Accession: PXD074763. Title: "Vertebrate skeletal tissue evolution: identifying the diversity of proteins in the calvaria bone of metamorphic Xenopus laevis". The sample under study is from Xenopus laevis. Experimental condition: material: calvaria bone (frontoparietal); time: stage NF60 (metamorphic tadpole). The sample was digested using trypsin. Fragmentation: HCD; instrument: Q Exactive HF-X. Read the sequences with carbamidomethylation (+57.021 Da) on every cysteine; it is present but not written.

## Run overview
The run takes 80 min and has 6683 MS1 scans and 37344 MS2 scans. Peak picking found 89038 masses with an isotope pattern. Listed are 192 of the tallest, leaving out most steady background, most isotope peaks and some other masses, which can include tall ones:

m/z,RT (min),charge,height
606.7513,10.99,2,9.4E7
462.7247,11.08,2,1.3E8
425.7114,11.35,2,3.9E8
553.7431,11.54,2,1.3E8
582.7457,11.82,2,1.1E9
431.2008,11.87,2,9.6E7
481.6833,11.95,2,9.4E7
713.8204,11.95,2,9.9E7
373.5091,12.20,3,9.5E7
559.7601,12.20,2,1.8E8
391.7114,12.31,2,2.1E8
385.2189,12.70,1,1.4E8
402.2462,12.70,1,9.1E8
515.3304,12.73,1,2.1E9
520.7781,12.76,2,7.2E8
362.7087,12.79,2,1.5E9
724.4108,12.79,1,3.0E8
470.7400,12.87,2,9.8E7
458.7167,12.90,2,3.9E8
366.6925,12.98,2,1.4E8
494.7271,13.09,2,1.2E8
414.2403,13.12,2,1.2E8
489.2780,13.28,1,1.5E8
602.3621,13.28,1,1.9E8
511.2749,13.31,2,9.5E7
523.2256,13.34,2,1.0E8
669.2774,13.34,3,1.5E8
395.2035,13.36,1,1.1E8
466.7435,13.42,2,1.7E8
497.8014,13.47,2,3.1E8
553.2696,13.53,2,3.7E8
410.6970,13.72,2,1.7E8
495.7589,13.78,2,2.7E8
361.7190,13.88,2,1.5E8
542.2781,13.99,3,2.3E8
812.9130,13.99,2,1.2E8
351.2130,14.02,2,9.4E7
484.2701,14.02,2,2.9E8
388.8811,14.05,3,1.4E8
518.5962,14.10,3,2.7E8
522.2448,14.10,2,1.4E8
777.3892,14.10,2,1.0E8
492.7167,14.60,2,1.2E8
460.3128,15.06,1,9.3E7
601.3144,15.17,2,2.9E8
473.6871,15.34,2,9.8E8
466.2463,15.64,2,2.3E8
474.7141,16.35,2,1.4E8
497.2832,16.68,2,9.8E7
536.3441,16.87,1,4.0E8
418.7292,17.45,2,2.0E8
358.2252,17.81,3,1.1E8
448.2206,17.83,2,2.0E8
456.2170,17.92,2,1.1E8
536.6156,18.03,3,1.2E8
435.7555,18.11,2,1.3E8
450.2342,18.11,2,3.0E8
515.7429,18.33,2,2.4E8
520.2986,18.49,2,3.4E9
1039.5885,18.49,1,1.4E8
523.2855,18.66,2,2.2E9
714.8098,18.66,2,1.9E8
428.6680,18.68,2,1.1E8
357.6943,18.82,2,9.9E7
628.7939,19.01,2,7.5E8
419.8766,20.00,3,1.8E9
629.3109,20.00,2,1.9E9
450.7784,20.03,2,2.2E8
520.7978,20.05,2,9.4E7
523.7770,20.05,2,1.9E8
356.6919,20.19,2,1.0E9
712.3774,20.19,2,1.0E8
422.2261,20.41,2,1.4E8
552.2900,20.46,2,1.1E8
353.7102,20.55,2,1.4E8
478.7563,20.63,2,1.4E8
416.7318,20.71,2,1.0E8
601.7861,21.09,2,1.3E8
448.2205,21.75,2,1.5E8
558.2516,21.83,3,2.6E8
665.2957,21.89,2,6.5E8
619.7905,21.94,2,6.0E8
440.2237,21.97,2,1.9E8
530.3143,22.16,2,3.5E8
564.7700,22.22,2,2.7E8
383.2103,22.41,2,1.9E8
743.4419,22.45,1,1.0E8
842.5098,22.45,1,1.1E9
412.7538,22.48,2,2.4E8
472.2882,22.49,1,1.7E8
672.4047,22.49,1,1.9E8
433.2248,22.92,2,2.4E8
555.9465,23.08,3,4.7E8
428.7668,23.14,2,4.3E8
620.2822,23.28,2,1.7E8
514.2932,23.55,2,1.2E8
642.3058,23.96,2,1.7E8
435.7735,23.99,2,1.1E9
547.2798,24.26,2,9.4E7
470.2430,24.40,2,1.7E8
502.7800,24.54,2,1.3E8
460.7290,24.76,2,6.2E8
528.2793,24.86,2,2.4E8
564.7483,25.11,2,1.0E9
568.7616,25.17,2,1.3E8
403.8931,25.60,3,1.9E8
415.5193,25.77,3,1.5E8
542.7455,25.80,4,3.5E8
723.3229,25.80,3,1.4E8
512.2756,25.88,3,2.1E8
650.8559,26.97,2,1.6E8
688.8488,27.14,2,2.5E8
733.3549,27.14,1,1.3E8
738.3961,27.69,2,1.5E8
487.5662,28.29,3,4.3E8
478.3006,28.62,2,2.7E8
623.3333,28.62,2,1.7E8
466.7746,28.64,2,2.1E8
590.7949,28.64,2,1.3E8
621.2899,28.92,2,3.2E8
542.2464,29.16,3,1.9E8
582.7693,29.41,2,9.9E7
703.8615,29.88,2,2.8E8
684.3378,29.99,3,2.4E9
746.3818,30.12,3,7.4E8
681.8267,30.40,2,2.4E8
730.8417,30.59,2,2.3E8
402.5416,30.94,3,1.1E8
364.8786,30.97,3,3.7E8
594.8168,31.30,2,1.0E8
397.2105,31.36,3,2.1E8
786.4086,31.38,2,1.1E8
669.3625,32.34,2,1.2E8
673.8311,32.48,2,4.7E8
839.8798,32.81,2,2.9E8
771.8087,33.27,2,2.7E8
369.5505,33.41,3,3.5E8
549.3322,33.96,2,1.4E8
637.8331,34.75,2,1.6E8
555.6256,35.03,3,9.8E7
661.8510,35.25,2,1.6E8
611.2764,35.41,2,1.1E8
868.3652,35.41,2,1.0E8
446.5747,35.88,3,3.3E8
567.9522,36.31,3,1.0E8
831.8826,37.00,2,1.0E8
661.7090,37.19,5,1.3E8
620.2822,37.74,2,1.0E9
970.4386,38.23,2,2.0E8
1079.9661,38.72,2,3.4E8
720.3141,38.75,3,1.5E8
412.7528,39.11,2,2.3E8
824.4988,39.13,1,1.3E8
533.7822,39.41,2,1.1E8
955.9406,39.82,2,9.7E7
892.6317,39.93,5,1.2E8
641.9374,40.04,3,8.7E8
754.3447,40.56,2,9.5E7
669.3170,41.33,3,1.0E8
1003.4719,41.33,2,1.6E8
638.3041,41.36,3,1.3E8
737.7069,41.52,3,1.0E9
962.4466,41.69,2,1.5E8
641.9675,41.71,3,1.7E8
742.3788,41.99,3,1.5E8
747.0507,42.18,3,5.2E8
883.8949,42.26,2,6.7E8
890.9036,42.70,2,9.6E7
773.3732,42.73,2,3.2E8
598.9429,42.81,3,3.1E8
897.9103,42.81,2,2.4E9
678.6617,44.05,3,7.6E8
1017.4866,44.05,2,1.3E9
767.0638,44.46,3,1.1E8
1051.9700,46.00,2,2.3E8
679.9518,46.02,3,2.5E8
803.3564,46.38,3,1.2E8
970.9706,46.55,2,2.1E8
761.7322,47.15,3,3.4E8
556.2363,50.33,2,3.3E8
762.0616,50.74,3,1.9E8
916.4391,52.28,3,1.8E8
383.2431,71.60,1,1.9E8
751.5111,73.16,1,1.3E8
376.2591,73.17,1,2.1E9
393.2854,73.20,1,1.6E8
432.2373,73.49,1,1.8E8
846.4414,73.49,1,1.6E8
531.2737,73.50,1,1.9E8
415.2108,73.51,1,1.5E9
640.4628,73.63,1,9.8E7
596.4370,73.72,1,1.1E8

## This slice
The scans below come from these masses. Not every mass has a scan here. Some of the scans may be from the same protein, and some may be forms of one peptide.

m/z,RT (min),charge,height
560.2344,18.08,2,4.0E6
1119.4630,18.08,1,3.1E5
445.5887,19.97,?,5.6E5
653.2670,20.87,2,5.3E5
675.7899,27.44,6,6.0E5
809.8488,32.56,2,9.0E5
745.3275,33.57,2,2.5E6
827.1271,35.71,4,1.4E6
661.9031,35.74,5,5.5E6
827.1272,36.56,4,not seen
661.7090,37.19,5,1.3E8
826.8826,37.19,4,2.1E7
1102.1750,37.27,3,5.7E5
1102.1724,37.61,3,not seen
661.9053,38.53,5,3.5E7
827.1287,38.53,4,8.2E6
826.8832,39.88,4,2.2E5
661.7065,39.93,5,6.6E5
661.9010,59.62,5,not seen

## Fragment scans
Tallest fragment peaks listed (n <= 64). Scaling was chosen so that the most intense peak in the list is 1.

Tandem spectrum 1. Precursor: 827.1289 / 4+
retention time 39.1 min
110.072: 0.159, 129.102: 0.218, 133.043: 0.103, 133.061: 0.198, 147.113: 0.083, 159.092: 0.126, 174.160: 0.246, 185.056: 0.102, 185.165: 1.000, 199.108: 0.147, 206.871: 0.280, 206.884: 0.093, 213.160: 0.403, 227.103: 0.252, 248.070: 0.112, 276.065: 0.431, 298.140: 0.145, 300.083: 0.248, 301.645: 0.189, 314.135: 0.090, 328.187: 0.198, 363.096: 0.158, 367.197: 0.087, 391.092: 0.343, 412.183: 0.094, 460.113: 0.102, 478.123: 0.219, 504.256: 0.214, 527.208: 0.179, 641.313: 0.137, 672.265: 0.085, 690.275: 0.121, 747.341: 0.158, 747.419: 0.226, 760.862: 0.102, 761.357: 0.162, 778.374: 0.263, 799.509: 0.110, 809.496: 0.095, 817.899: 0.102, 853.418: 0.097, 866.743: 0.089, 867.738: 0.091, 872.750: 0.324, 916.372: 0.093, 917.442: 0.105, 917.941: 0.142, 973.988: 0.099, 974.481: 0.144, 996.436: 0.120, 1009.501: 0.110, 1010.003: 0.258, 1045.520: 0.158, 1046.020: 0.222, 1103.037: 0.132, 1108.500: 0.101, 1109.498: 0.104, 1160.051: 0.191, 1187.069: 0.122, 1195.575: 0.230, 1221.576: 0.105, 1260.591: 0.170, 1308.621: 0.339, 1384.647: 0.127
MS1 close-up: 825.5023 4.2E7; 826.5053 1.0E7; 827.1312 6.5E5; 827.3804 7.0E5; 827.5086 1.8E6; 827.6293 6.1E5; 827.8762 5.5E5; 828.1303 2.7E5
Peak assignments: 147.113 y1 +K | 367.197 y3 +GY | 504.256 y4 +H | 641.313 y5 +H | 778.374 y6 +H | 1108.500 y9 +NTN[Deamidated] | 1221.576 y10 +I | 1384.647 y11 +Y | 761.357 y12++ +H | 817.899 y13++ +L | 853.418 y14++ +A | 917.941 y15++ +E | 974.481 y16++ +L | 1010.003 y17++ +A | 1045.520 y18++ +A | 1103.037 y19++ +D | 1160.051 y20++ +N | 1195.575 y21++ +A | 1308.621 y23++ +PE | 872.750 y23+++ | 213.160 b2 +IV | 328.187 b3 +D | 690.275 b6 +CDS | 916.372 b8 +PE | 129.102 y1-H2O | 1187.069 y21-NH3++ | 672.265 b6-H2O | 185.165 a2 | 199.108 int PE-CO | 227.103 int PE | 248.070 int DC-CO | 276.065 int DC | 298.140 int PEA | 314.135 int SPE | 363.096 int CDS | 391.092 int DCD | 412.183 int HHH | 478.123 int DCDS | 527.208 int PEAND | 110.072 imm. H | 133.043 imm. C(cam) | 1046.020 y18++ isotope | 1109.498 y9 isotope
Peptide call: IVDCDSPEANDAALEALHYINTN[Deamidated]HHHGYK, probability 0.55; IVDCDSPEANDAALEALHYIN[Deamidated]TNHHHGYK, probability 0.40
These differ only in where the modification sits.
Protein: Cystatin fetuin-A-type domain-containing protein (XELAEV_18029649mg, A0A974CTW0)

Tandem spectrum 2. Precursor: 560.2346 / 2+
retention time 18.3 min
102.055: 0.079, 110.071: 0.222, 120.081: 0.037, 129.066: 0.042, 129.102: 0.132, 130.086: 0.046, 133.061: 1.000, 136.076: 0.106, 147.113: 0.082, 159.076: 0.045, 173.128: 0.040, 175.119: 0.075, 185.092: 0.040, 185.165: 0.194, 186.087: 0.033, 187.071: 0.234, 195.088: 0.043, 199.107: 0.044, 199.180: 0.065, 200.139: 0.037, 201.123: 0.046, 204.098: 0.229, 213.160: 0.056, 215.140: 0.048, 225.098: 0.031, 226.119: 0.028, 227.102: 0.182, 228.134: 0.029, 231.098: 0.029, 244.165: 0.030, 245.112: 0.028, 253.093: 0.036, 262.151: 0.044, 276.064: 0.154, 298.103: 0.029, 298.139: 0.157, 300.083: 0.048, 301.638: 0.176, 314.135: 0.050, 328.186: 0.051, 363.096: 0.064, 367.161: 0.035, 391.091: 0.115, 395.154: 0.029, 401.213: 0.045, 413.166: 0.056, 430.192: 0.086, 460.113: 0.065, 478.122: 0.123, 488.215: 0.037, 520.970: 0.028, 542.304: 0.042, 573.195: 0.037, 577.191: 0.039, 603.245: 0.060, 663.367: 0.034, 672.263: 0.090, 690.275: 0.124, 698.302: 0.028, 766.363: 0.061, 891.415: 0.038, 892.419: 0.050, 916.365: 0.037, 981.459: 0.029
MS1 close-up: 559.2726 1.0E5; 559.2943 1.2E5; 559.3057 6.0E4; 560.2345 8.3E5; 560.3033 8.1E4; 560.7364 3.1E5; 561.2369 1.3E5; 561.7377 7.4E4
Peak assignments: 133.061 y1 +N | 204.098 y2 +A | 430.192 y4 +PE | 213.160 b2 +IV | 328.186 b3 +D | 488.215 b4 +C | 603.245 b5 +D | 690.275 b6 +S | 916.365 b8 +PE | 186.087 y2-H2O | 187.071 y2-NH3 | 413.166 y4-NH3 | 672.263 b6-H2O | 185.165 a2 | 185.092 int SP | 199.107 int PE-CO | 227.102 int PE | 276.064 int DC | 298.139 int PEA | 314.135 int SPE | 363.096 int CDS | 391.091 int DCD | 478.122 int DCDS | 102.055 imm. E
Peptide call: IVDCDSPEAN, probability 0.99
Protein: Cystatin fetuin-A-type domain-containing protein (XELAEV_18029649mg, A0A974CTW0)

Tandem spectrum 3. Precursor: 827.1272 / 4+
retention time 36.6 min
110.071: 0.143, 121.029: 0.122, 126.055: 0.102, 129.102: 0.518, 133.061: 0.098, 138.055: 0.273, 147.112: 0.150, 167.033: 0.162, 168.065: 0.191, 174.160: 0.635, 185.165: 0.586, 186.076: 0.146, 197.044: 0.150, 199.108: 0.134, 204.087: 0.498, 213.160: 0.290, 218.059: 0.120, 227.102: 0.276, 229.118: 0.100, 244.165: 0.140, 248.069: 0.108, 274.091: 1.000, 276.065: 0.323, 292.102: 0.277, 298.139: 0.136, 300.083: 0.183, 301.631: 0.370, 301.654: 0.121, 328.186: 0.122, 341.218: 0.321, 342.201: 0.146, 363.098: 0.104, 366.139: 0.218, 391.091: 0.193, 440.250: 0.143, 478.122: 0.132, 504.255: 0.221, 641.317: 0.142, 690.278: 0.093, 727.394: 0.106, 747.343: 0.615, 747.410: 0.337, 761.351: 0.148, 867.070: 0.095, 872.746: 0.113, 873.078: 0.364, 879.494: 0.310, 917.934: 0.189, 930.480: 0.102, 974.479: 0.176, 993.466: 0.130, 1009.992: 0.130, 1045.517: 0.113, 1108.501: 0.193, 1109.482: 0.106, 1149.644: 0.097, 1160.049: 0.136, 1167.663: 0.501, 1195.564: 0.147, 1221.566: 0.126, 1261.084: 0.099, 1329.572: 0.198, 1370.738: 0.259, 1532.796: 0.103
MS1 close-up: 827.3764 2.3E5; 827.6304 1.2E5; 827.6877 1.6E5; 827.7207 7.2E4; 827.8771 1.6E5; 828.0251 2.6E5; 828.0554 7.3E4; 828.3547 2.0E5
Compared with scan 2, this peptide measures about 2186.03 Da heavier. Recurring here: that scan's b2, b3 and b6.
Peak assignments: 147.112 y1 +K | 504.255 y4 +HGY | 641.317 y5 +H | 298.139 y7+++ +NH | 993.466 y8 +T | 1108.501 y9 +N[Deamidated] | 1221.566 y10 +I | 761.351 y12++ +HY | 917.934 y15++ +EAL | 974.479 y16++ +L | 1009.992 y17++ +A | 1045.517 y18++ +A | 1160.049 y20++ +ND | 1195.564 y21++ +A | 872.746 y23+++ +PE | 213.160 b2 +IV | 328.186 b3 +D | 690.278 b6 +CDS | 129.102 y1-H2O | 185.165 a2 | 363.098 int CDS | 391.091 int DCD | 478.122 int DCDS | 110.071 imm. H
Peptide call: IVDCDSPEANDAALEALHYIN[Deamidated]TNHHHGYK, probability 0.95
Protein: Cystatin fetuin-A-type domain-containing protein (XELAEV_18029649mg, A0A974CTW0)

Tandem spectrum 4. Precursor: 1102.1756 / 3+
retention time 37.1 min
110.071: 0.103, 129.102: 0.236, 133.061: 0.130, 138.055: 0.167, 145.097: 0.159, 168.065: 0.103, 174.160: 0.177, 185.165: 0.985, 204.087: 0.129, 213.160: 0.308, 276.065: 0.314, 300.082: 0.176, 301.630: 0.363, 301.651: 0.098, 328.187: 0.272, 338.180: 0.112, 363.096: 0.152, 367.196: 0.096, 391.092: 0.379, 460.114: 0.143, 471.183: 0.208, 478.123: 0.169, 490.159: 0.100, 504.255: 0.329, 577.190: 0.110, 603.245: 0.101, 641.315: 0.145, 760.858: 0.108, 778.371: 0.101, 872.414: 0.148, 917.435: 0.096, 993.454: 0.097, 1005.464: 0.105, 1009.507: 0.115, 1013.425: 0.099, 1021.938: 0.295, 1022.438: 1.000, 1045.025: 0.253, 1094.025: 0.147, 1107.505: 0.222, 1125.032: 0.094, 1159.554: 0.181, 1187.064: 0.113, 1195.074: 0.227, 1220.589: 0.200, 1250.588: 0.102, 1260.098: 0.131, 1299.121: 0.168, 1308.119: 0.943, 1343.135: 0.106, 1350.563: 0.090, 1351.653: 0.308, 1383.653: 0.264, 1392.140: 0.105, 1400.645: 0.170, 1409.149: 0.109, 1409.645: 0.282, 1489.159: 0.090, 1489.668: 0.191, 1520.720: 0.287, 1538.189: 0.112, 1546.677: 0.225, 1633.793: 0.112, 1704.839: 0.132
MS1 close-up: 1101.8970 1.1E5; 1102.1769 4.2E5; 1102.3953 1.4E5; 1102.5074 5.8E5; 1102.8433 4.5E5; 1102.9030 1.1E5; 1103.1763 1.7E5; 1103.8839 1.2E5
Against scan 3, this peptide measures about 0.97 Da lighter. The peaks in common include scan 3's b2, b3, y4, y5 and y8. Moved by the same mass, divided by the ion's charge: scan 3's y9 to 1107.505, y10 to 1220.589, y12++ to 760.858, y15++ to 917.435, y17++ to 1009.507.
Peak assignments: 367.196 y3 +GYK | 504.255 y4 +H | 641.315 y5 +H | 778.371 y6 +H | 993.454 y8 +TN | 1107.505 y9 +N | 1220.589 y10 +I | 1383.653 y11 +Y | 1520.720 y12 +H | 760.858 y12++ | 1633.793 y13 +L | 1704.839 y14 +A | 917.435 y15++ +E | 1009.507 y17++ +AL | 1045.025 y18++ +A | 1159.554 y20++ +ND | 1195.074 y21++ +A | 1308.119 y23++ +PE | 1409.149 y25++ +DS | 1489.159 y26++ +C | 1546.677 y27++ +D | 213.160 b2 +IV | 328.187 b3 +D | 603.245 b5 +CD | 129.102 y1-H2O | 1094.025 y19-NH3++ | 1250.588 y22-H2O++ | 1299.121 y23-H2O++ | 1343.135 y24-NH3++ | 1400.645 y25-NH3++ | 1392.140 b25-H2O++ | 1489.668 b27-NH3++ | 185.165 a2 | 276.065 int DC | 363.096 int CDS | 391.092 int DCD | 478.123 int DCDS | 490.159 int VDCD | 110.071 imm. H | 1409.645 y25++ isotope
Peptide call: IVDCDSPEANDAALEALHYINTNHHHGYK, probability 0.99
Protein: Cystatin fetuin-A-type domain-containing protein (XELAEV_18029649mg, A0A974CTW0)

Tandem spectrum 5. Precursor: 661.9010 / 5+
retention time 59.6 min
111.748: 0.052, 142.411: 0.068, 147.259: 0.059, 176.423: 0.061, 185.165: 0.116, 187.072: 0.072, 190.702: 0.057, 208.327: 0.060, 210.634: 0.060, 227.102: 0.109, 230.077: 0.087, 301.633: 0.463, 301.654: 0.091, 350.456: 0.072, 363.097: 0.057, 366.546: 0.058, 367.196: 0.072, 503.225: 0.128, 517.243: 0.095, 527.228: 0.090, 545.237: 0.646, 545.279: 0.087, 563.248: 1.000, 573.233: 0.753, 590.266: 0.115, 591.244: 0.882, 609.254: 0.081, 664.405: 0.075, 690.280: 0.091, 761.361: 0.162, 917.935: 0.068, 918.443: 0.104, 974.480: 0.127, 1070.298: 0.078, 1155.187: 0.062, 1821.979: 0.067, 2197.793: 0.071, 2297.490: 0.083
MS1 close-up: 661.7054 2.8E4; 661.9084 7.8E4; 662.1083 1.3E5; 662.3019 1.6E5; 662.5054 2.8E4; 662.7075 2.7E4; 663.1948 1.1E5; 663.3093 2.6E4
Peak assignments: 367.196 y3 +GYK | 761.361 y12++ | 917.935 y15++ +EAL | 974.480 y16++ +L | 690.280 b6 | 185.165 a2 | 918.443 y15++ isotope
Peptide call: IVDCDSPEANDAALEALHYINTN[Deamidated]HHHGYK, probability 0.30; IVDCDSPEANDAALEALHYIN[Deamidated]TNHHHGYK, probability 0.25; something unlisted, probability 0.45
These differ only in where the modification sits.
Protein: Cystatin fetuin-A-type domain-containing protein (XELAEV_18029649mg, A0A974CTW0), if the peptide is right

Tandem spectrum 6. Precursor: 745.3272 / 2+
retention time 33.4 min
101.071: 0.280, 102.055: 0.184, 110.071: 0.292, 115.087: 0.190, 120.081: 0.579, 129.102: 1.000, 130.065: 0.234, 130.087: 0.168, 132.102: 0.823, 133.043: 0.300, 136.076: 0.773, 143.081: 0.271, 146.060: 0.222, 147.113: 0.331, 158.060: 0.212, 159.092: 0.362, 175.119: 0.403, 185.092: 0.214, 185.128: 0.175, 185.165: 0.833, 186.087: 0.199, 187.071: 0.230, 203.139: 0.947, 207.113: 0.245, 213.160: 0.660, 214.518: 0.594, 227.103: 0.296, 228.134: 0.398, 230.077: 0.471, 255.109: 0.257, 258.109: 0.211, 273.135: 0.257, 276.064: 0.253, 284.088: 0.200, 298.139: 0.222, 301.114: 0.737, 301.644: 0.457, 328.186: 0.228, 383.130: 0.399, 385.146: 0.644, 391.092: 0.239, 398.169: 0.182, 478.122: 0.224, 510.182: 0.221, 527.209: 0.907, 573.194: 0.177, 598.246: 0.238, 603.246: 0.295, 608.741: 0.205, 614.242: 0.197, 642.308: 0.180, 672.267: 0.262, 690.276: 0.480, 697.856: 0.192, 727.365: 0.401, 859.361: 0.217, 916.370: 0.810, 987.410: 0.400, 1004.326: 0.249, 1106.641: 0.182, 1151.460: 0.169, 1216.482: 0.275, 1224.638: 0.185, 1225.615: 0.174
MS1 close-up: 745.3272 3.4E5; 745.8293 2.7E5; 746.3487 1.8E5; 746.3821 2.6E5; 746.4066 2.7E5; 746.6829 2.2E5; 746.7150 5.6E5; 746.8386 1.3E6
Against scan 2, the neutral mass is about 370.19 Da heavier. Shared peaks include scan 2's b2, b3, b5, b6 and b8.
Peak assignments: 132.102 y1 +L | 203.139 y2 +A | 213.160 b2 +IV | 328.186 b3 +D | 603.246 b5 +CD | 690.276 b6 +S | 916.370 b8 +PE | 987.410 b9 +A | 1216.482 b11 +ND | 185.128 y2-H2O | 672.267 b6-H2O | 185.165 a2 | 258.109 int DAA | 298.139 int PEA | 301.114 int AND | 391.092 int DCD | 478.122 int DCDS | 527.209 int PEAND | 598.246 int PEANDA | 102.055 imm. E | 133.043 imm. C(cam)
Peptide call: IVDCDSPEANDAAL, probability 0.99
Protein: Cystatin fetuin-A-type domain-containing protein (XELAEV_18029649mg, A0A974CTW0)

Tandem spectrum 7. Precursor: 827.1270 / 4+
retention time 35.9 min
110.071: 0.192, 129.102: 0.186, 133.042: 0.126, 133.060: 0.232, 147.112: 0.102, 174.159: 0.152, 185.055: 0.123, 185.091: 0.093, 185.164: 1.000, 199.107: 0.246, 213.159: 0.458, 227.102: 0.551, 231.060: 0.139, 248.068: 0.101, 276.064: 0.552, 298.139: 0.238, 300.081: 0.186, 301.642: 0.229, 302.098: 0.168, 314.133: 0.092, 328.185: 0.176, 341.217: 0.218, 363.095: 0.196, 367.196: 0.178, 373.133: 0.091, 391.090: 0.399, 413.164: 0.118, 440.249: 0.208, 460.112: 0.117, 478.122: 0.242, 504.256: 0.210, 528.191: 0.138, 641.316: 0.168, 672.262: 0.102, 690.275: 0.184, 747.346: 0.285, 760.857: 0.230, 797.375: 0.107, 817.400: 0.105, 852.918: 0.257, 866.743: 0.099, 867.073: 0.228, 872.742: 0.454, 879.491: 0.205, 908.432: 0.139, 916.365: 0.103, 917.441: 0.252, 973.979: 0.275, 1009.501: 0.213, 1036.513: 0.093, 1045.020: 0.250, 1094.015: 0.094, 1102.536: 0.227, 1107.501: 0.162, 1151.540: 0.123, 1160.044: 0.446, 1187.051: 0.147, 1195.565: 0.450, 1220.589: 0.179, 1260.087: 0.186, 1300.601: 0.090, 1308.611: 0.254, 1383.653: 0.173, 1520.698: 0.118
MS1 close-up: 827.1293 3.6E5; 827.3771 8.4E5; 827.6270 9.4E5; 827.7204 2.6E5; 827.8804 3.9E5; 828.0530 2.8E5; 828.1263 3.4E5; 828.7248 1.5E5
The same precursor as scan 3. A modification may sit on another residue here, which would move the fragments between the two sites. Recurring here: scan 3's b6, y1, y4, y5, y7+++, y20++, y21++ and y23+++.
Peak assignments: 147.112 y1 +K | 367.196 y3 +GY | 504.256 y4 +H | 641.316 y5 +H | 298.139 y7+++ +NH | 1107.501 y9 +NT | 1220.589 y10 +I | 1383.653 y11 +Y | 1520.698 y12 +H | 760.857 y12++ | 817.400 y13++ +L | 852.918 y14++ +A | 917.441 y15++ +E | 973.979 y16++ +L | 1009.501 y17++ +A | 1045.020 y18++ +A | 1102.536 y19++ +D | 1160.044 y20++ +N[Deamidated] | 1195.565 y21++ +A | 797.375 y21+++ | 1260.087 y22++ +E | 1308.611 y23++ +P | 872.742 y23+++ | 213.159 b2 +IV | 328.185 b3 +D | 690.275 b6 +CDS | 916.365 b8 +PE | 129.102 y1-H2O | 908.432 y15-H2O++ | 1036.513 y18-NH3++ | 1094.015 y19-NH3++ | 1151.540 y20-NH3++ | 1187.051 y21-NH3++ | 672.262 b6-H2O | 185.164 a2 | 185.091 int SP | 199.107 int PE-CO | 227.102 int PE | 231.060 int N[Deamidated]D | 248.068 int DC-CO | 276.064 int DC | 302.098 int AN[Deamidated]D | 314.133 int SPE | 363.095 int CDS | 373.133 int AN[Deamidated]DA | 391.090 int DCD | 413.164 int PEAN[Deamidated] | 478.122 int DCDS | 528.191 int PEAN[Deamidated]D | 110.071 imm. H | 133.042 imm. C(cam)
Peptide call: IVDCDSPEAN[Deamidated]DAALEALHYINTNHHHGYK, probability 0.98
Protein: Cystatin fetuin-A-type domain-containing protein (XELAEV_18029649mg, A0A974CTW0)

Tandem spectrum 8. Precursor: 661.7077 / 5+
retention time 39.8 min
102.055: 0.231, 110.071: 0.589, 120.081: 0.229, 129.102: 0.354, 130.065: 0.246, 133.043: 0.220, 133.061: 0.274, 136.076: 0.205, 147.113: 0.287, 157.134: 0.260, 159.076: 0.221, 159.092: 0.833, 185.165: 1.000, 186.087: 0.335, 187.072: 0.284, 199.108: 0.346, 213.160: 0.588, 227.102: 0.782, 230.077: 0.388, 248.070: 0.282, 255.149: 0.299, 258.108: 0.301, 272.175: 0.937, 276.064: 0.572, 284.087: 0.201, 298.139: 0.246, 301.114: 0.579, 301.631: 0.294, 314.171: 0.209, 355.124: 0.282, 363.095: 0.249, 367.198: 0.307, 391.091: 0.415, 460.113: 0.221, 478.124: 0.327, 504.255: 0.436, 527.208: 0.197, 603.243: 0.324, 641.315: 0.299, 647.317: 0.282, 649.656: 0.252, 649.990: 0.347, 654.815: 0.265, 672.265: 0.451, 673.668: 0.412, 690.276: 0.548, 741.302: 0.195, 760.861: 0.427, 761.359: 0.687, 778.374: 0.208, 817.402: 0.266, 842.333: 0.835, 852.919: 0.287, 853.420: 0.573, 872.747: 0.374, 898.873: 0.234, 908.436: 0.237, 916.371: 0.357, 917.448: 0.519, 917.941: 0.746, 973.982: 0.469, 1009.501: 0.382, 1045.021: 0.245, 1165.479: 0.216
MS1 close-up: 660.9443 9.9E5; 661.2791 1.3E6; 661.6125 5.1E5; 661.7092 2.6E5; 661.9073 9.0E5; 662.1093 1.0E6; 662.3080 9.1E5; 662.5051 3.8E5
Same neutral mass as scan 4, at another charge, but 3 min later. Recurring here: scan 4's y3, y4, y5, y6, y12++, y15++, y17++ and y18++.
Peak assignments: 147.113 y1 +K | 367.198 y3 +GY | 504.255 y4 +H | 641.315 y5 +H | 778.374 y6 +H | 760.861 y12++ | 817.402 y13++ +L | 852.919 y14++ +A | 917.448 y15++ +E | 973.982 y16++ +L | 649.656 y16+++ | 1009.501 y17++ +A | 1045.021 y18++ +A | 213.160 b2 +IV | 603.243 b5 +DCD | 690.276 b6 +S | 916.371 b8 +PE | 129.102 y1-H2O | 908.436 y15-H2O++ | 672.265 b6-H2O | 185.165 a2 | 258.108 int DAA | 298.139 int PEA | 301.114 int AND | 314.171 int ALE | 363.095 int CDS | 391.091 int DCD | 478.124 int DCDS | 527.208 int PEAND | 102.055 imm. E | 110.071 imm. H | 133.043 imm. C(cam) | 136.076 imm. Y | 649.990 y16+++ isotope | 761.359 y12++ isotope | 853.420 y14++ isotope
Peptide call: IVDCDSPEANDAALEALHYINTNHHHGYK, probability 0.99
Protein: Cystatin fetuin-A-type domain-containing protein (XELAEV_18029649mg, A0A974CTW0)

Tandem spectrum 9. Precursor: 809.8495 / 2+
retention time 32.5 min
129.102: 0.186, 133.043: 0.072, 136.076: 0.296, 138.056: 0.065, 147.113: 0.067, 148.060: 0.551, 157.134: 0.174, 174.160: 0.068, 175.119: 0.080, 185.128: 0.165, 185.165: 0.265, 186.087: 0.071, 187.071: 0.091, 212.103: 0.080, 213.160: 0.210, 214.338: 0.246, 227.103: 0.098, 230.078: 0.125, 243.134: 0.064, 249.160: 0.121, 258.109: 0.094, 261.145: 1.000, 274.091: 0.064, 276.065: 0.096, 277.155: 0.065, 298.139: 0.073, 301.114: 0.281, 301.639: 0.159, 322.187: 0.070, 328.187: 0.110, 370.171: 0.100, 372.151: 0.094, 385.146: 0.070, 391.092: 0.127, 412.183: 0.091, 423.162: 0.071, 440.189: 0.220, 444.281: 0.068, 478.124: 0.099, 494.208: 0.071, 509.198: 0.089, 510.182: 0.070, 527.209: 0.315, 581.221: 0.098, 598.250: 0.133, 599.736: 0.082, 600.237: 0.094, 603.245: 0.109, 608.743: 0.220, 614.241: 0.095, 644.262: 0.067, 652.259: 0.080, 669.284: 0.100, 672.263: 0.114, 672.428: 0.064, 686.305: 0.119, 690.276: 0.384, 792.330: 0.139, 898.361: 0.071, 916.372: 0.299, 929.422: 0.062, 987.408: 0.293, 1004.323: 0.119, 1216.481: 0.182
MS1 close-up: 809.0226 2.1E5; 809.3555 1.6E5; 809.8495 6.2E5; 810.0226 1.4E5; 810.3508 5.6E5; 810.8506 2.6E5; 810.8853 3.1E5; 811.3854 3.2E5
Compared with scan 6, this peptide measures about 129.04 Da heavier. Recurring here: scan 6's b2, b3, b5, b6, b8, b9 and b11. Shifted by that mass: that scan's y1 to 261.145 (y2 here).
Peak assignments: 148.060 y1 +E | 261.145 y2 +L | 929.422 y9 | 213.160 b2 +IV | 328.187 b3 +D | 603.245 b5 +CD | 690.276 b6 +S | 916.372 b8 +PE | 987.408 b9 +A | 1216.481 b11 +ND | 243.134 y2-H2O | 686.305 y7-NH3 | 672.263 b6-H2O | 898.361 b8-H2O | 185.165 a2 | 157.134 int AL-CO | 185.128 int AL | 186.087 int AN | 187.071 int DA | 227.103 int PE | 230.078 int ND | 258.109 int DAA | 276.065 int DC | 298.139 int PEA | 301.114 int AND | 372.151 int ANDA | 391.092 int DCD | 412.183 int PEAN | 478.124 int DCDS | 527.209 int PEAND | 598.250 int PEANDA | 133.043 imm. C(cam)
Peptide call: IVDCDSPEANDAALE, probability 0.99
Protein: Cystatin fetuin-A-type domain-containing protein (XELAEV_18029649mg, A0A974CTW0)

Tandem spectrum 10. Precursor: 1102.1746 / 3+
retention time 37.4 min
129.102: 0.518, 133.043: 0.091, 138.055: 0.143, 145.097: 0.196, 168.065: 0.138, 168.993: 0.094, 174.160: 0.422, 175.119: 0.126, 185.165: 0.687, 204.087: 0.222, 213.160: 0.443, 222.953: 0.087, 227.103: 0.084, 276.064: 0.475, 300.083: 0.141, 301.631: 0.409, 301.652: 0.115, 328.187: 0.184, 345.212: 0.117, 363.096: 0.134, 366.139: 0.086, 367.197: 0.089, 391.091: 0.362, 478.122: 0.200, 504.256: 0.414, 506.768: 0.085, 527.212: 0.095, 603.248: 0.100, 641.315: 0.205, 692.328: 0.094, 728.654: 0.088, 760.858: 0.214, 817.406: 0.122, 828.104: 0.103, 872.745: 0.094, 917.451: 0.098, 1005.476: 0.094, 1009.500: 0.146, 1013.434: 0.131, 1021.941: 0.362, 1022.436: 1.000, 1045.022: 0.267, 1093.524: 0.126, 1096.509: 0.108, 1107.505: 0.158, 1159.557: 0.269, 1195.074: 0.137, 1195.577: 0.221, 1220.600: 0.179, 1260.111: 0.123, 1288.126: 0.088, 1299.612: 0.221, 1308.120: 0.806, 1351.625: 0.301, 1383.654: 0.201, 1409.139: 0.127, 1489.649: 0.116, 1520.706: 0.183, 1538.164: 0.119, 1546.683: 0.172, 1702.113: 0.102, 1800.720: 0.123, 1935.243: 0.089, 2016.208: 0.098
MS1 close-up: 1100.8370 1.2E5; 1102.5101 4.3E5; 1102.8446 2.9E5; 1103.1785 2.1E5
The same neutral mass as scan 8, at another charge, but 2 min earlier. Recurring here: that scan's y3, y4, y5, y12++, y13++, y15++, y17++ and y18++.
Peak assignments: 367.197 y3 +GYK | 504.256 y4 +H | 641.315 y5 +H | 1107.505 y9 | 1220.600 y10 +I | 1383.654 y11 +Y | 692.328 y11++ | 1520.706 y12 +H | 760.858 y12++ | 817.406 y13++ +L | 917.451 y15++ +EA | 1009.500 y17++ +AL | 1045.022 y18++ +A | 1159.557 y20++ +ND | 1195.074 y21++ +A | 1308.120 y23++ +PE | 1351.625 y24++ +S | 1409.139 y25++ +D | 1546.683 y27++ +DC | 213.160 b2 +IV | 328.187 b3 +D | 603.248 b5 +CD | 129.102 y1-H2O | 1093.524 y19-H2O++ | 1299.612 y23-NH3++ | 1538.164 y27-NH3++ | 1489.649 b27-NH3++ | 185.165 a2 | 1096.509 prec-NH3+++ | 227.103 int PE | 276.064 int DC | 363.096 int CDS | 391.091 int DCD | 478.122 int DCDS | 527.212 int PEAND | 133.043 imm. C(cam) | 1195.577 y21++ isotope
Peptide call: IVDCDSPEANDAALEALHYINTNHHHGYK, probability 0.99
Protein: Cystatin fetuin-A-type domain-containing protein (XELAEV_18029649mg, A0A974CTW0)

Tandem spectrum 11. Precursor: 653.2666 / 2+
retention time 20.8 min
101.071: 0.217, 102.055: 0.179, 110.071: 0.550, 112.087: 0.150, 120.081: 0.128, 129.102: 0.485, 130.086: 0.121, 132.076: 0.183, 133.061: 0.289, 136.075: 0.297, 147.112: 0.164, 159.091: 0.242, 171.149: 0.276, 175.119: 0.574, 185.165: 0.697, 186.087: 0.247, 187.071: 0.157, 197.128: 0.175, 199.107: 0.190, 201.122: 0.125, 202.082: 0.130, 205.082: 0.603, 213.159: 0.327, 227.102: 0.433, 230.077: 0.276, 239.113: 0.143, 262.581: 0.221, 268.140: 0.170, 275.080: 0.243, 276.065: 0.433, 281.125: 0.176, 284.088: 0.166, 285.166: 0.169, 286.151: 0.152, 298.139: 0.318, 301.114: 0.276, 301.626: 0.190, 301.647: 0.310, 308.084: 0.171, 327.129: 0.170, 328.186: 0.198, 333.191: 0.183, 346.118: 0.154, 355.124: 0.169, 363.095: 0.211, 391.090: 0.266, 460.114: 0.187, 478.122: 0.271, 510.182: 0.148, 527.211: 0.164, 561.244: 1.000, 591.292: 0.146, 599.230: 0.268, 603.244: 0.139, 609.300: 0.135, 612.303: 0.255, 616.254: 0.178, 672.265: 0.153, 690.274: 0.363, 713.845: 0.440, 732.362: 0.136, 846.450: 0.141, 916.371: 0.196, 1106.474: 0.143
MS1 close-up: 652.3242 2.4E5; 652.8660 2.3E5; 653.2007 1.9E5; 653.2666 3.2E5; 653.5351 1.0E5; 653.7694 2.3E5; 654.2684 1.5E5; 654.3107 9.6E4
Relative to scan 6, the neutral mass is about 184.12 Da lighter. Recurring here: scan 6's b2, b3, b5, b6 and b8.
Peak assignments: 205.082 y2 +DA | 616.254 y6 | 213.159 b2 +IV | 328.186 b3 +D | 603.244 b5 +CD | 690.274 b6 +S | 916.371 b8 +PE | 187.071 y2-H2O | 301.114 y3-H2O | 599.230 y6-NH3 | 672.265 b6-H2O | 185.165 a2 | 298.139 int PEA | 363.095 int CDS | 391.090 int DCD | 478.122 int DCDS | 527.211 int PEAND | 102.055 imm. E
Peptide call: IVDCDSPEANDA, probability 0.99
Protein: Cystatin fetuin-A-type domain-containing protein (XELAEV_18029649mg, A0A974CTW0)

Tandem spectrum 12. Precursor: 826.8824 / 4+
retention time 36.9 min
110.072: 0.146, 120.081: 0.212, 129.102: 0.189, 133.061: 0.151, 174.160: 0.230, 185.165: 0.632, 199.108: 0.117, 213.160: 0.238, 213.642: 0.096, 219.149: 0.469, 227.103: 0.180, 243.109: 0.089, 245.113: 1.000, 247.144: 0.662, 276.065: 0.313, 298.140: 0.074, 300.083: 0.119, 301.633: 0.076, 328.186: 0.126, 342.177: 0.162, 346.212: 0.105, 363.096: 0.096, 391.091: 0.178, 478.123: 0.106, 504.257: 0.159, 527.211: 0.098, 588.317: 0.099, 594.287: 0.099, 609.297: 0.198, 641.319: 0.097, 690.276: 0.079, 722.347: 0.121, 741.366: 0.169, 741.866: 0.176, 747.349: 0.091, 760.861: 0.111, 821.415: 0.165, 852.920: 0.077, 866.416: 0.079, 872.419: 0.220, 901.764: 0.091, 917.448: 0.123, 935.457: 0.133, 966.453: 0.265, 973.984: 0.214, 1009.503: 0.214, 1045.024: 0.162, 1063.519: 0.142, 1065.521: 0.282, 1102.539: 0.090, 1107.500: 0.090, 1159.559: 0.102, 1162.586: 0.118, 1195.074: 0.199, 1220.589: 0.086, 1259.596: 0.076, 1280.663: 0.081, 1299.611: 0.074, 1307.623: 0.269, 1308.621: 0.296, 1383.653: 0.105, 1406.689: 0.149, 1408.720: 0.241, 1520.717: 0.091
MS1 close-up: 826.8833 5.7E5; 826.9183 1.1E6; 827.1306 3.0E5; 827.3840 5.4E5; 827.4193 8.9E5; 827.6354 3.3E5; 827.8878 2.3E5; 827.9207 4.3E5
Same neutral mass as scan 10, in a different charge state and at about the same time. The peaks in common include scan 10's y11, y12, y12++, y15++, y17++, y18++, y20++ and y21++.
Peak assignments: 504.257 y4 | 641.319 y5 +H | 298.140 y7+++ +NH | 1107.500 y9 +NT | 1220.589 y10 +I | 1383.653 y11 +Y | 1520.717 y12 +H | 760.861 y12++ | 852.920 y14++ +AL | 917.448 y15++ +E | 973.984 y16++ +L | 1009.503 y17++ +A | 1045.024 y18++ +A | 1102.539 y19++ +D | 1159.559 y20++ +N | 1195.074 y21++ +A | 1259.596 y22++ +E | 872.419 y23+++ +P | 213.160 b2 +IV | 328.186 b3 +D | 690.276 b6 +CDS | 129.102 y1-H2O | 1299.611 y23-NH3++ | 185.165 a2 | 363.096 int CDS | 391.091 int DCD | 478.123 int DCDS | 527.211 int PEAND | 110.072 imm. H
Peptide call: IVDCDSPEANDAALEALHYINTNHHHGYK, probability 0.99
Protein: Cystatin fetuin-A-type domain-containing protein (XELAEV_18029649mg, A0A974CTW0)

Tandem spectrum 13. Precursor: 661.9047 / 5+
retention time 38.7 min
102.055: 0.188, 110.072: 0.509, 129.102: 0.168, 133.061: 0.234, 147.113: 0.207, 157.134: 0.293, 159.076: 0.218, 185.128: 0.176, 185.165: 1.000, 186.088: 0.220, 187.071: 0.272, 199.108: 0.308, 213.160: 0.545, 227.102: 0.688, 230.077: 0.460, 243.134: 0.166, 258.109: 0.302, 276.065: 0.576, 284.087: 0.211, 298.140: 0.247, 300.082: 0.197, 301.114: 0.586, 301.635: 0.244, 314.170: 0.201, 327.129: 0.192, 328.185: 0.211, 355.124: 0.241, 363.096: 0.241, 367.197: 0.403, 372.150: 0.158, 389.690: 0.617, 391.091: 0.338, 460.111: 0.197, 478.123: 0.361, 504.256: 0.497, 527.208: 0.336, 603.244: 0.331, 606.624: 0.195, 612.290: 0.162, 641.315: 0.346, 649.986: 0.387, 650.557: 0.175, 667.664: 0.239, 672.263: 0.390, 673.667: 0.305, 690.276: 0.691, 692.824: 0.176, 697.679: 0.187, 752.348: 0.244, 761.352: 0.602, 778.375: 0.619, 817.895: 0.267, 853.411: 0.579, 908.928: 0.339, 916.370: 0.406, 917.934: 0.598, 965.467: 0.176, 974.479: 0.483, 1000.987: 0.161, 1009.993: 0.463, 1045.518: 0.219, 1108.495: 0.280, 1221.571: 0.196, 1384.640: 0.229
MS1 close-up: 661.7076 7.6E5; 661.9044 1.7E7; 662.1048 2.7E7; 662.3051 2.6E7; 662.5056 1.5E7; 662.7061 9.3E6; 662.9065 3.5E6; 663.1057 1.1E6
The same neutral mass as scan 3, at another charge, but 2 min later. A modification may sit on another residue here, which would move the fragments between the two sites. Shared peaks include scan 3's y5, y9, y10, y12++, y15++, y16++, y17++ and y18++.
Peak assignments: 147.113 y1 +K | 367.197 y3 +GY | 504.256 y4 +H | 641.315 y5 +H | 778.375 y6 +H | 389.690 y6++ | 1108.495 y9 +NTN[Deamidated] | 1221.571 y10 +I | 1384.640 y11 +Y | 692.824 y11++ | 761.352 y12++ +H | 817.895 y13++ +L | 853.411 y14++ +A | 917.934 y15++ +E | 612.290 y15+++ | 974.479 y16++ +L | 649.986 y16+++ | 1009.993 y17++ +A | 673.667 y17+++ | 1045.518 y18++ +A | 213.160 b2 +IV | 328.185 b3 +D | 603.244 b5 +CD | 690.276 b6 +S | 916.370 b8 +PE | 129.102 y1-H2O | 752.348 y12-H2O++ | 908.928 y15-H2O++ | 965.467 y16-H2O++ | 1000.987 y17-H2O++ | 672.263 b6-H2O | 185.165 a2 | 157.134 int AL-CO | 159.076 int DA-CO | 185.128 int AL | 186.088 int AN | 187.071 int DA | 199.108 int PE-CO | 227.102 int PE | 230.077 int ND | 243.134 int LE | 258.109 int DAA | 276.065 int DC | 298.140 int PEA | 301.114 int AND | 314.170 int ALE | 363.096 int CDS | 372.150 int ANDA | 391.091 int DCD | 478.123 int DCDS | 527.208 int N[Deamidated]HHH | 102.055 imm. E | 110.072 imm. H
Peptide call: IVDCDSPEANDAALEALHYINTN[Deamidated]HHHGYK, probability 0.70; IVDCDSPEANDAALEALHYIN[Deamidated]TNHHHGYK, probability 0.25
These differ only in where the modification sits.
Protein: Cystatin fetuin-A-type domain-containing protein (XELAEV_18029649mg, A0A974CTW0)

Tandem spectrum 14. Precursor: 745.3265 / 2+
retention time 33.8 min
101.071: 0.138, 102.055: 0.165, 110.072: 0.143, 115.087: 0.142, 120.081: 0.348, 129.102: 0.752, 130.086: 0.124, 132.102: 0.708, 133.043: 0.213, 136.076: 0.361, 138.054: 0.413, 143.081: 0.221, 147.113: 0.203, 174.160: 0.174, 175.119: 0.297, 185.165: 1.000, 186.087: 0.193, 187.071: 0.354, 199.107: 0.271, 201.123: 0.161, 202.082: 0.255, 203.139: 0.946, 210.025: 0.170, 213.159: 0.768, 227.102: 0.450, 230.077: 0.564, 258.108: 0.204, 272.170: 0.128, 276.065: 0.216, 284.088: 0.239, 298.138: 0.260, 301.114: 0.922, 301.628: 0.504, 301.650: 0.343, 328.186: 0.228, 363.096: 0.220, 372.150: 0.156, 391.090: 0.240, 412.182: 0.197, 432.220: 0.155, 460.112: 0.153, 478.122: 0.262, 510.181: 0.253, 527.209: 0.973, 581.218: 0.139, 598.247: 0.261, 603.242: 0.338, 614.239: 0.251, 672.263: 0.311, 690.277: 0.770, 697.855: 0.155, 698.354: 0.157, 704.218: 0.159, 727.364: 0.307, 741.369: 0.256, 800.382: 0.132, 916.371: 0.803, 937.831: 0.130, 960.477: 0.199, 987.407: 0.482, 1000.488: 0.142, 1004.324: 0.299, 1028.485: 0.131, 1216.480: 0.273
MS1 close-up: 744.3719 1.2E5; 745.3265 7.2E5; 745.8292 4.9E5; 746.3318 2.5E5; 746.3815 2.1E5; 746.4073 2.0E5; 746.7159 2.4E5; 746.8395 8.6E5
Same precursor as scan 6 and at about the same time. Recurring here: that scan's b3, b5, b6, b8, b9, b11, y1 and y2.
Peak assignments: 132.102 y1 +L | 203.139 y2 +A | 800.382 y8 | 213.159 b2 +IV | 328.186 b3 +D | 603.242 b5 +CD | 690.277 b6 +S | 916.371 b8 +PE | 987.407 b9 +A | 1216.480 b11 +ND | 672.263 b6-H2O | 185.165 a2 | 258.108 int DAA | 298.138 int PEA | 301.114 int AND | 363.096 int CDS | 372.150 int ANDA | 391.090 int DCD | 412.182 int PEAN | 478.122 int DCDS | 527.209 int PEAND | 598.247 int PEANDA | 102.055 imm. E | 133.043 imm. C(cam)
Peptide call: IVDCDSPEANDAAL, probability 0.99
Protein: Cystatin fetuin-A-type domain-containing protein (XELAEV_18029649mg, A0A974CTW0)

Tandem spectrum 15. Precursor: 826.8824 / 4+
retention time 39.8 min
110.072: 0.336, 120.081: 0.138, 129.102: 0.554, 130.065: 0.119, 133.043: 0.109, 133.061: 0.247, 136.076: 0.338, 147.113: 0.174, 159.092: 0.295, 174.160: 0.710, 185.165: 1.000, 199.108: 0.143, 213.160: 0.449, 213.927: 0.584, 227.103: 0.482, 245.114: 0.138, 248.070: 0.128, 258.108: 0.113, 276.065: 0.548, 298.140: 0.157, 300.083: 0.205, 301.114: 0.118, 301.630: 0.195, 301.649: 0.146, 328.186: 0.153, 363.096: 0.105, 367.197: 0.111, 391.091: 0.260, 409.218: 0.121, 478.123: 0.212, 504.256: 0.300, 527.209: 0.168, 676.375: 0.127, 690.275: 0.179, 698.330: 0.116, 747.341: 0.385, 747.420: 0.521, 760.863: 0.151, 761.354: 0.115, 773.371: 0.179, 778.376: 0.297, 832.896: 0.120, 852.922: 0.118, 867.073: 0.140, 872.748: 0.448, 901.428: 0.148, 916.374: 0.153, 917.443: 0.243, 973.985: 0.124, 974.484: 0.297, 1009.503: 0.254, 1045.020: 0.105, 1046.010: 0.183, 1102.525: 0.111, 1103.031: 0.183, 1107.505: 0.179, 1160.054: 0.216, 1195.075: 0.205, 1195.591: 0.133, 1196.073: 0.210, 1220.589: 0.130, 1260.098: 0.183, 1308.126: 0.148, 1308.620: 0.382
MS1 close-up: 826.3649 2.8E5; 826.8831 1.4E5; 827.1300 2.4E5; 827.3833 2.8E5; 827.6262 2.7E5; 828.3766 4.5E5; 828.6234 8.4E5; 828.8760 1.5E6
The same precursor as scan 12, but 3 min later. Shared peaks include scan 12's y12++, y14++, y15++, y16++, y17++, y18++, y19++ and y21++.
Peak assignments: 147.113 y1 +K | 367.197 y3 +GY | 504.256 y4 +H | 778.376 y6 +HH | 298.140 y7+++ +N | 1107.505 y9 +NT | 1220.589 y10 +I | 760.863 y12++ +HY | 852.922 y14++ +AL | 917.443 y15++ +E | 973.985 y16++ +L | 1009.503 y17++ +A | 1045.020 y18++ +A | 1102.525 y19++ +D | 773.371 y20+++ +N | 1195.075 y21++ +A | 1308.126 y23++ +PE | 901.428 y24+++ +S | 213.160 b2 +IV | 328.186 b3 +D | 690.275 b6 +CDS | 916.374 b8 +PE | 129.102 y1-H2O | 761.354 y6-NH3 | 185.165 a2 | 258.108 int DAA | 301.114 int AND | 363.096 int CDS | 391.091 int DCD | 478.123 int DCDS | 527.209 int PEAND | 110.072 imm. H | 133.043 imm. C(cam) | 136.076 imm. Y | 1103.031 y19++ isotope | 1308.620 y23++ isotope
Peptide call: IVDCDSPEANDAALEALHYINTNHHHGYK, probability 0.99
Protein: Cystatin fetuin-A-type domain-containing protein (XELAEV_18029649mg, A0A974CTW0)

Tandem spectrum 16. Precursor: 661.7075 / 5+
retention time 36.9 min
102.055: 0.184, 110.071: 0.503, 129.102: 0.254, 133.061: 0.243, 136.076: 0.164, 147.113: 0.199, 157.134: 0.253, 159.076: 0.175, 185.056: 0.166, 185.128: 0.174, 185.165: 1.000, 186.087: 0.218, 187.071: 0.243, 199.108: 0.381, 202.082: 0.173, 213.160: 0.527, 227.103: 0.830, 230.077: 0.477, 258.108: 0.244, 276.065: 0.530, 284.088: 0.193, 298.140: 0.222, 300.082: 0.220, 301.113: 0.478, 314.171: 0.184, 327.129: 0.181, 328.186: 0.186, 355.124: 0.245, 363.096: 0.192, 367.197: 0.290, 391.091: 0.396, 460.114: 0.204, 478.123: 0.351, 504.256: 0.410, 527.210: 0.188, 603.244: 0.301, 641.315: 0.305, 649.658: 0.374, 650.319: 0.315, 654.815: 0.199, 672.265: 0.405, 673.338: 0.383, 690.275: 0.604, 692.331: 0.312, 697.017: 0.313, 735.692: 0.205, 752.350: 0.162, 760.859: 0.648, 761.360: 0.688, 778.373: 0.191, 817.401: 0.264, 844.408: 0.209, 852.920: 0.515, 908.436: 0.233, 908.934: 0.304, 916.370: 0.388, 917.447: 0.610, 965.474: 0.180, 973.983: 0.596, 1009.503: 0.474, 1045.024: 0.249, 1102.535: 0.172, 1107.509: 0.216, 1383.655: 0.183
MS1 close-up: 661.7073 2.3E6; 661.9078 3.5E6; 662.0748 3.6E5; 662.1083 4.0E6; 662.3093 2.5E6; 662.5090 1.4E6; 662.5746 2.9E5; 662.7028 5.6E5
The same neutral mass as scan 12, in a different charge state and at about the same time. The peaks in common include that scan's y11, y12++, y14++, y15++, y16++, y17++, y18++ and y19++.
Peak assignments: 147.113 y1 +K | 367.197 y3 +GY | 504.256 y4 +H | 641.315 y5 +H | 778.373 y6 +H | 298.140 y7+++ +N | 1107.509 y9 +NT | 1383.655 y11 +YI | 692.331 y11++ | 760.859 y12++ +H | 817.401 y13++ +L | 852.920 y14++ +A | 917.447 y15++ +E | 973.983 y16++ +L | 649.658 y16+++ | 1009.503 y17++ +A | 673.338 y17+++ | 1045.024 y18++ +A | 697.017 y18+++ | 1102.535 y19++ +D | 213.160 b2 +IV | 328.186 b3 +D | 603.244 b5 +CD | 690.275 b6 +S | 916.370 b8 +PE | 129.102 y1-H2O | 752.350 y12-NH3++ | 844.408 y14-NH3++ | 908.436 y15-H2O++ | 908.934 y15-NH3++ | 965.474 y16-NH3++ | 672.265 b6-H2O | 185.165 a2 | 157.134 int AL-CO | 159.076 int DA-CO | 185.128 int AL | 186.087 int AN | 187.071 int DA | 199.108 int PE-CO | 202.082 int ND-CO | 227.103 int PE | 230.077 int ND | 258.108 int DAA | 276.065 int DC | 301.113 int AND | 314.171 int ALE | 363.096 int CDS | 391.091 int DCD | 478.123 int DCDS | 527.210 int PEAND | 102.055 imm. E | 110.071 imm. H | 136.076 imm. Y | 761.360 y12++ isotope
Peptide call: IVDCDSPEANDAALEALHYINTNHHHGYK, probability 0.99
Protein: Cystatin fetuin-A-type domain-containing protein (XELAEV_18029649mg, A0A974CTW0)

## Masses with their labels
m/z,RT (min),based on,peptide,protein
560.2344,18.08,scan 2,IVDCDSPEAN,Cystatin fetuin-A-type domain-containing protein (A0A974CTW0)
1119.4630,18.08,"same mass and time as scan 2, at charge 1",IVDCDSPEAN,Cystatin fetuin-A-type domain-containing protein (A0A974CTW0)
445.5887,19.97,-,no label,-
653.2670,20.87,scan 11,IVDCDSPEANDA,Cystatin fetuin-A-type domain-containing protein (A0A974CTW0)
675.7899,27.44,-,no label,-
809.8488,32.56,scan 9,IVDCDSPEANDAALE,Cystatin fetuin-A-type domain-containing protein (A0A974CTW0)
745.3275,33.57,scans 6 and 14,IVDCDSPEANDAAL,Cystatin fetuin-A-type domain-containing protein (A0A974CTW0)
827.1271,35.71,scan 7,IVDCDSPEAN[Deamidated]DAALEALHYINTNHHHGYK,Cystatin fetuin-A-type domain-containing protein (A0A974CTW0)
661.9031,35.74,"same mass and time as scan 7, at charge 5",IVDCDSPEAN[Deamidated]DAALEALHYINTNHHHGYK,Cystatin fetuin-A-type domain-containing protein (A0A974CTW0)
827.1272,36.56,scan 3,IVDCDSPEANDAALEALHYIN[Deamidated]TNHHHGYK,Cystatin fetuin-A-type domain-containing protein (A0A974CTW0)
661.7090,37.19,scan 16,IVDCDSPEANDAALEALHYINTNHHHGYK,Cystatin fetuin-A-type domain-containing protein (A0A974CTW0)
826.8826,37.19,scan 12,IVDCDSPEANDAALEALHYINTNHHHGYK,Cystatin fetuin-A-type domain-containing protein (A0A974CTW0)
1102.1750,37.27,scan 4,IVDCDSPEANDAALEALHYINTNHHHGYK,Cystatin fetuin-A-type domain-containing protein (A0A974CTW0)
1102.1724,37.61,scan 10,IVDCDSPEANDAALEALHYINTNHHHGYK,Cystatin fetuin-A-type domain-containing protein (A0A974CTW0)
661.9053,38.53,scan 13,IVDCDSPEANDAALEALHYINTN[Deamidated]HHHGYK (site uncertain),Cystatin fetuin-A-type domain-containing protein (A0A974CTW0)
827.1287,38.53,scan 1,IVDCDSPEANDAALEALHYINTN[Deamidated]HHHGYK (site uncertain),Cystatin fetuin-A-type domain-containing protein (A0A974CTW0)
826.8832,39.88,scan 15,IVDCDSPEANDAALEALHYINTNHHHGYK,Cystatin fetuin-A-type domain-containing protein (A0A974CTW0)
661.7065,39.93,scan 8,IVDCDSPEANDAALEALHYINTNHHHGYK,Cystatin fetuin-A-type domain-containing protein (A0A974CTW0)
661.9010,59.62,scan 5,IVDCDSPEANDAALEALHYINTN[Deamidated]HHHGYK (only a guess),"Cystatin fetuin-A-type domain-containing protein (A0A974CTW0), if the peptide is right"

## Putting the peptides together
- Scans 1, 2, 3, 4, 6, 7, 8, 9, 10, 11, 12, 13, 14, 15 and 16: 5 peptides of Cystatin fetuin-A-type domain-containing protein (XELAEV_18029649mg, A0A974CTW0). These scans cover residues 45-73 of its 355 residues. Scan 5 may belong here too.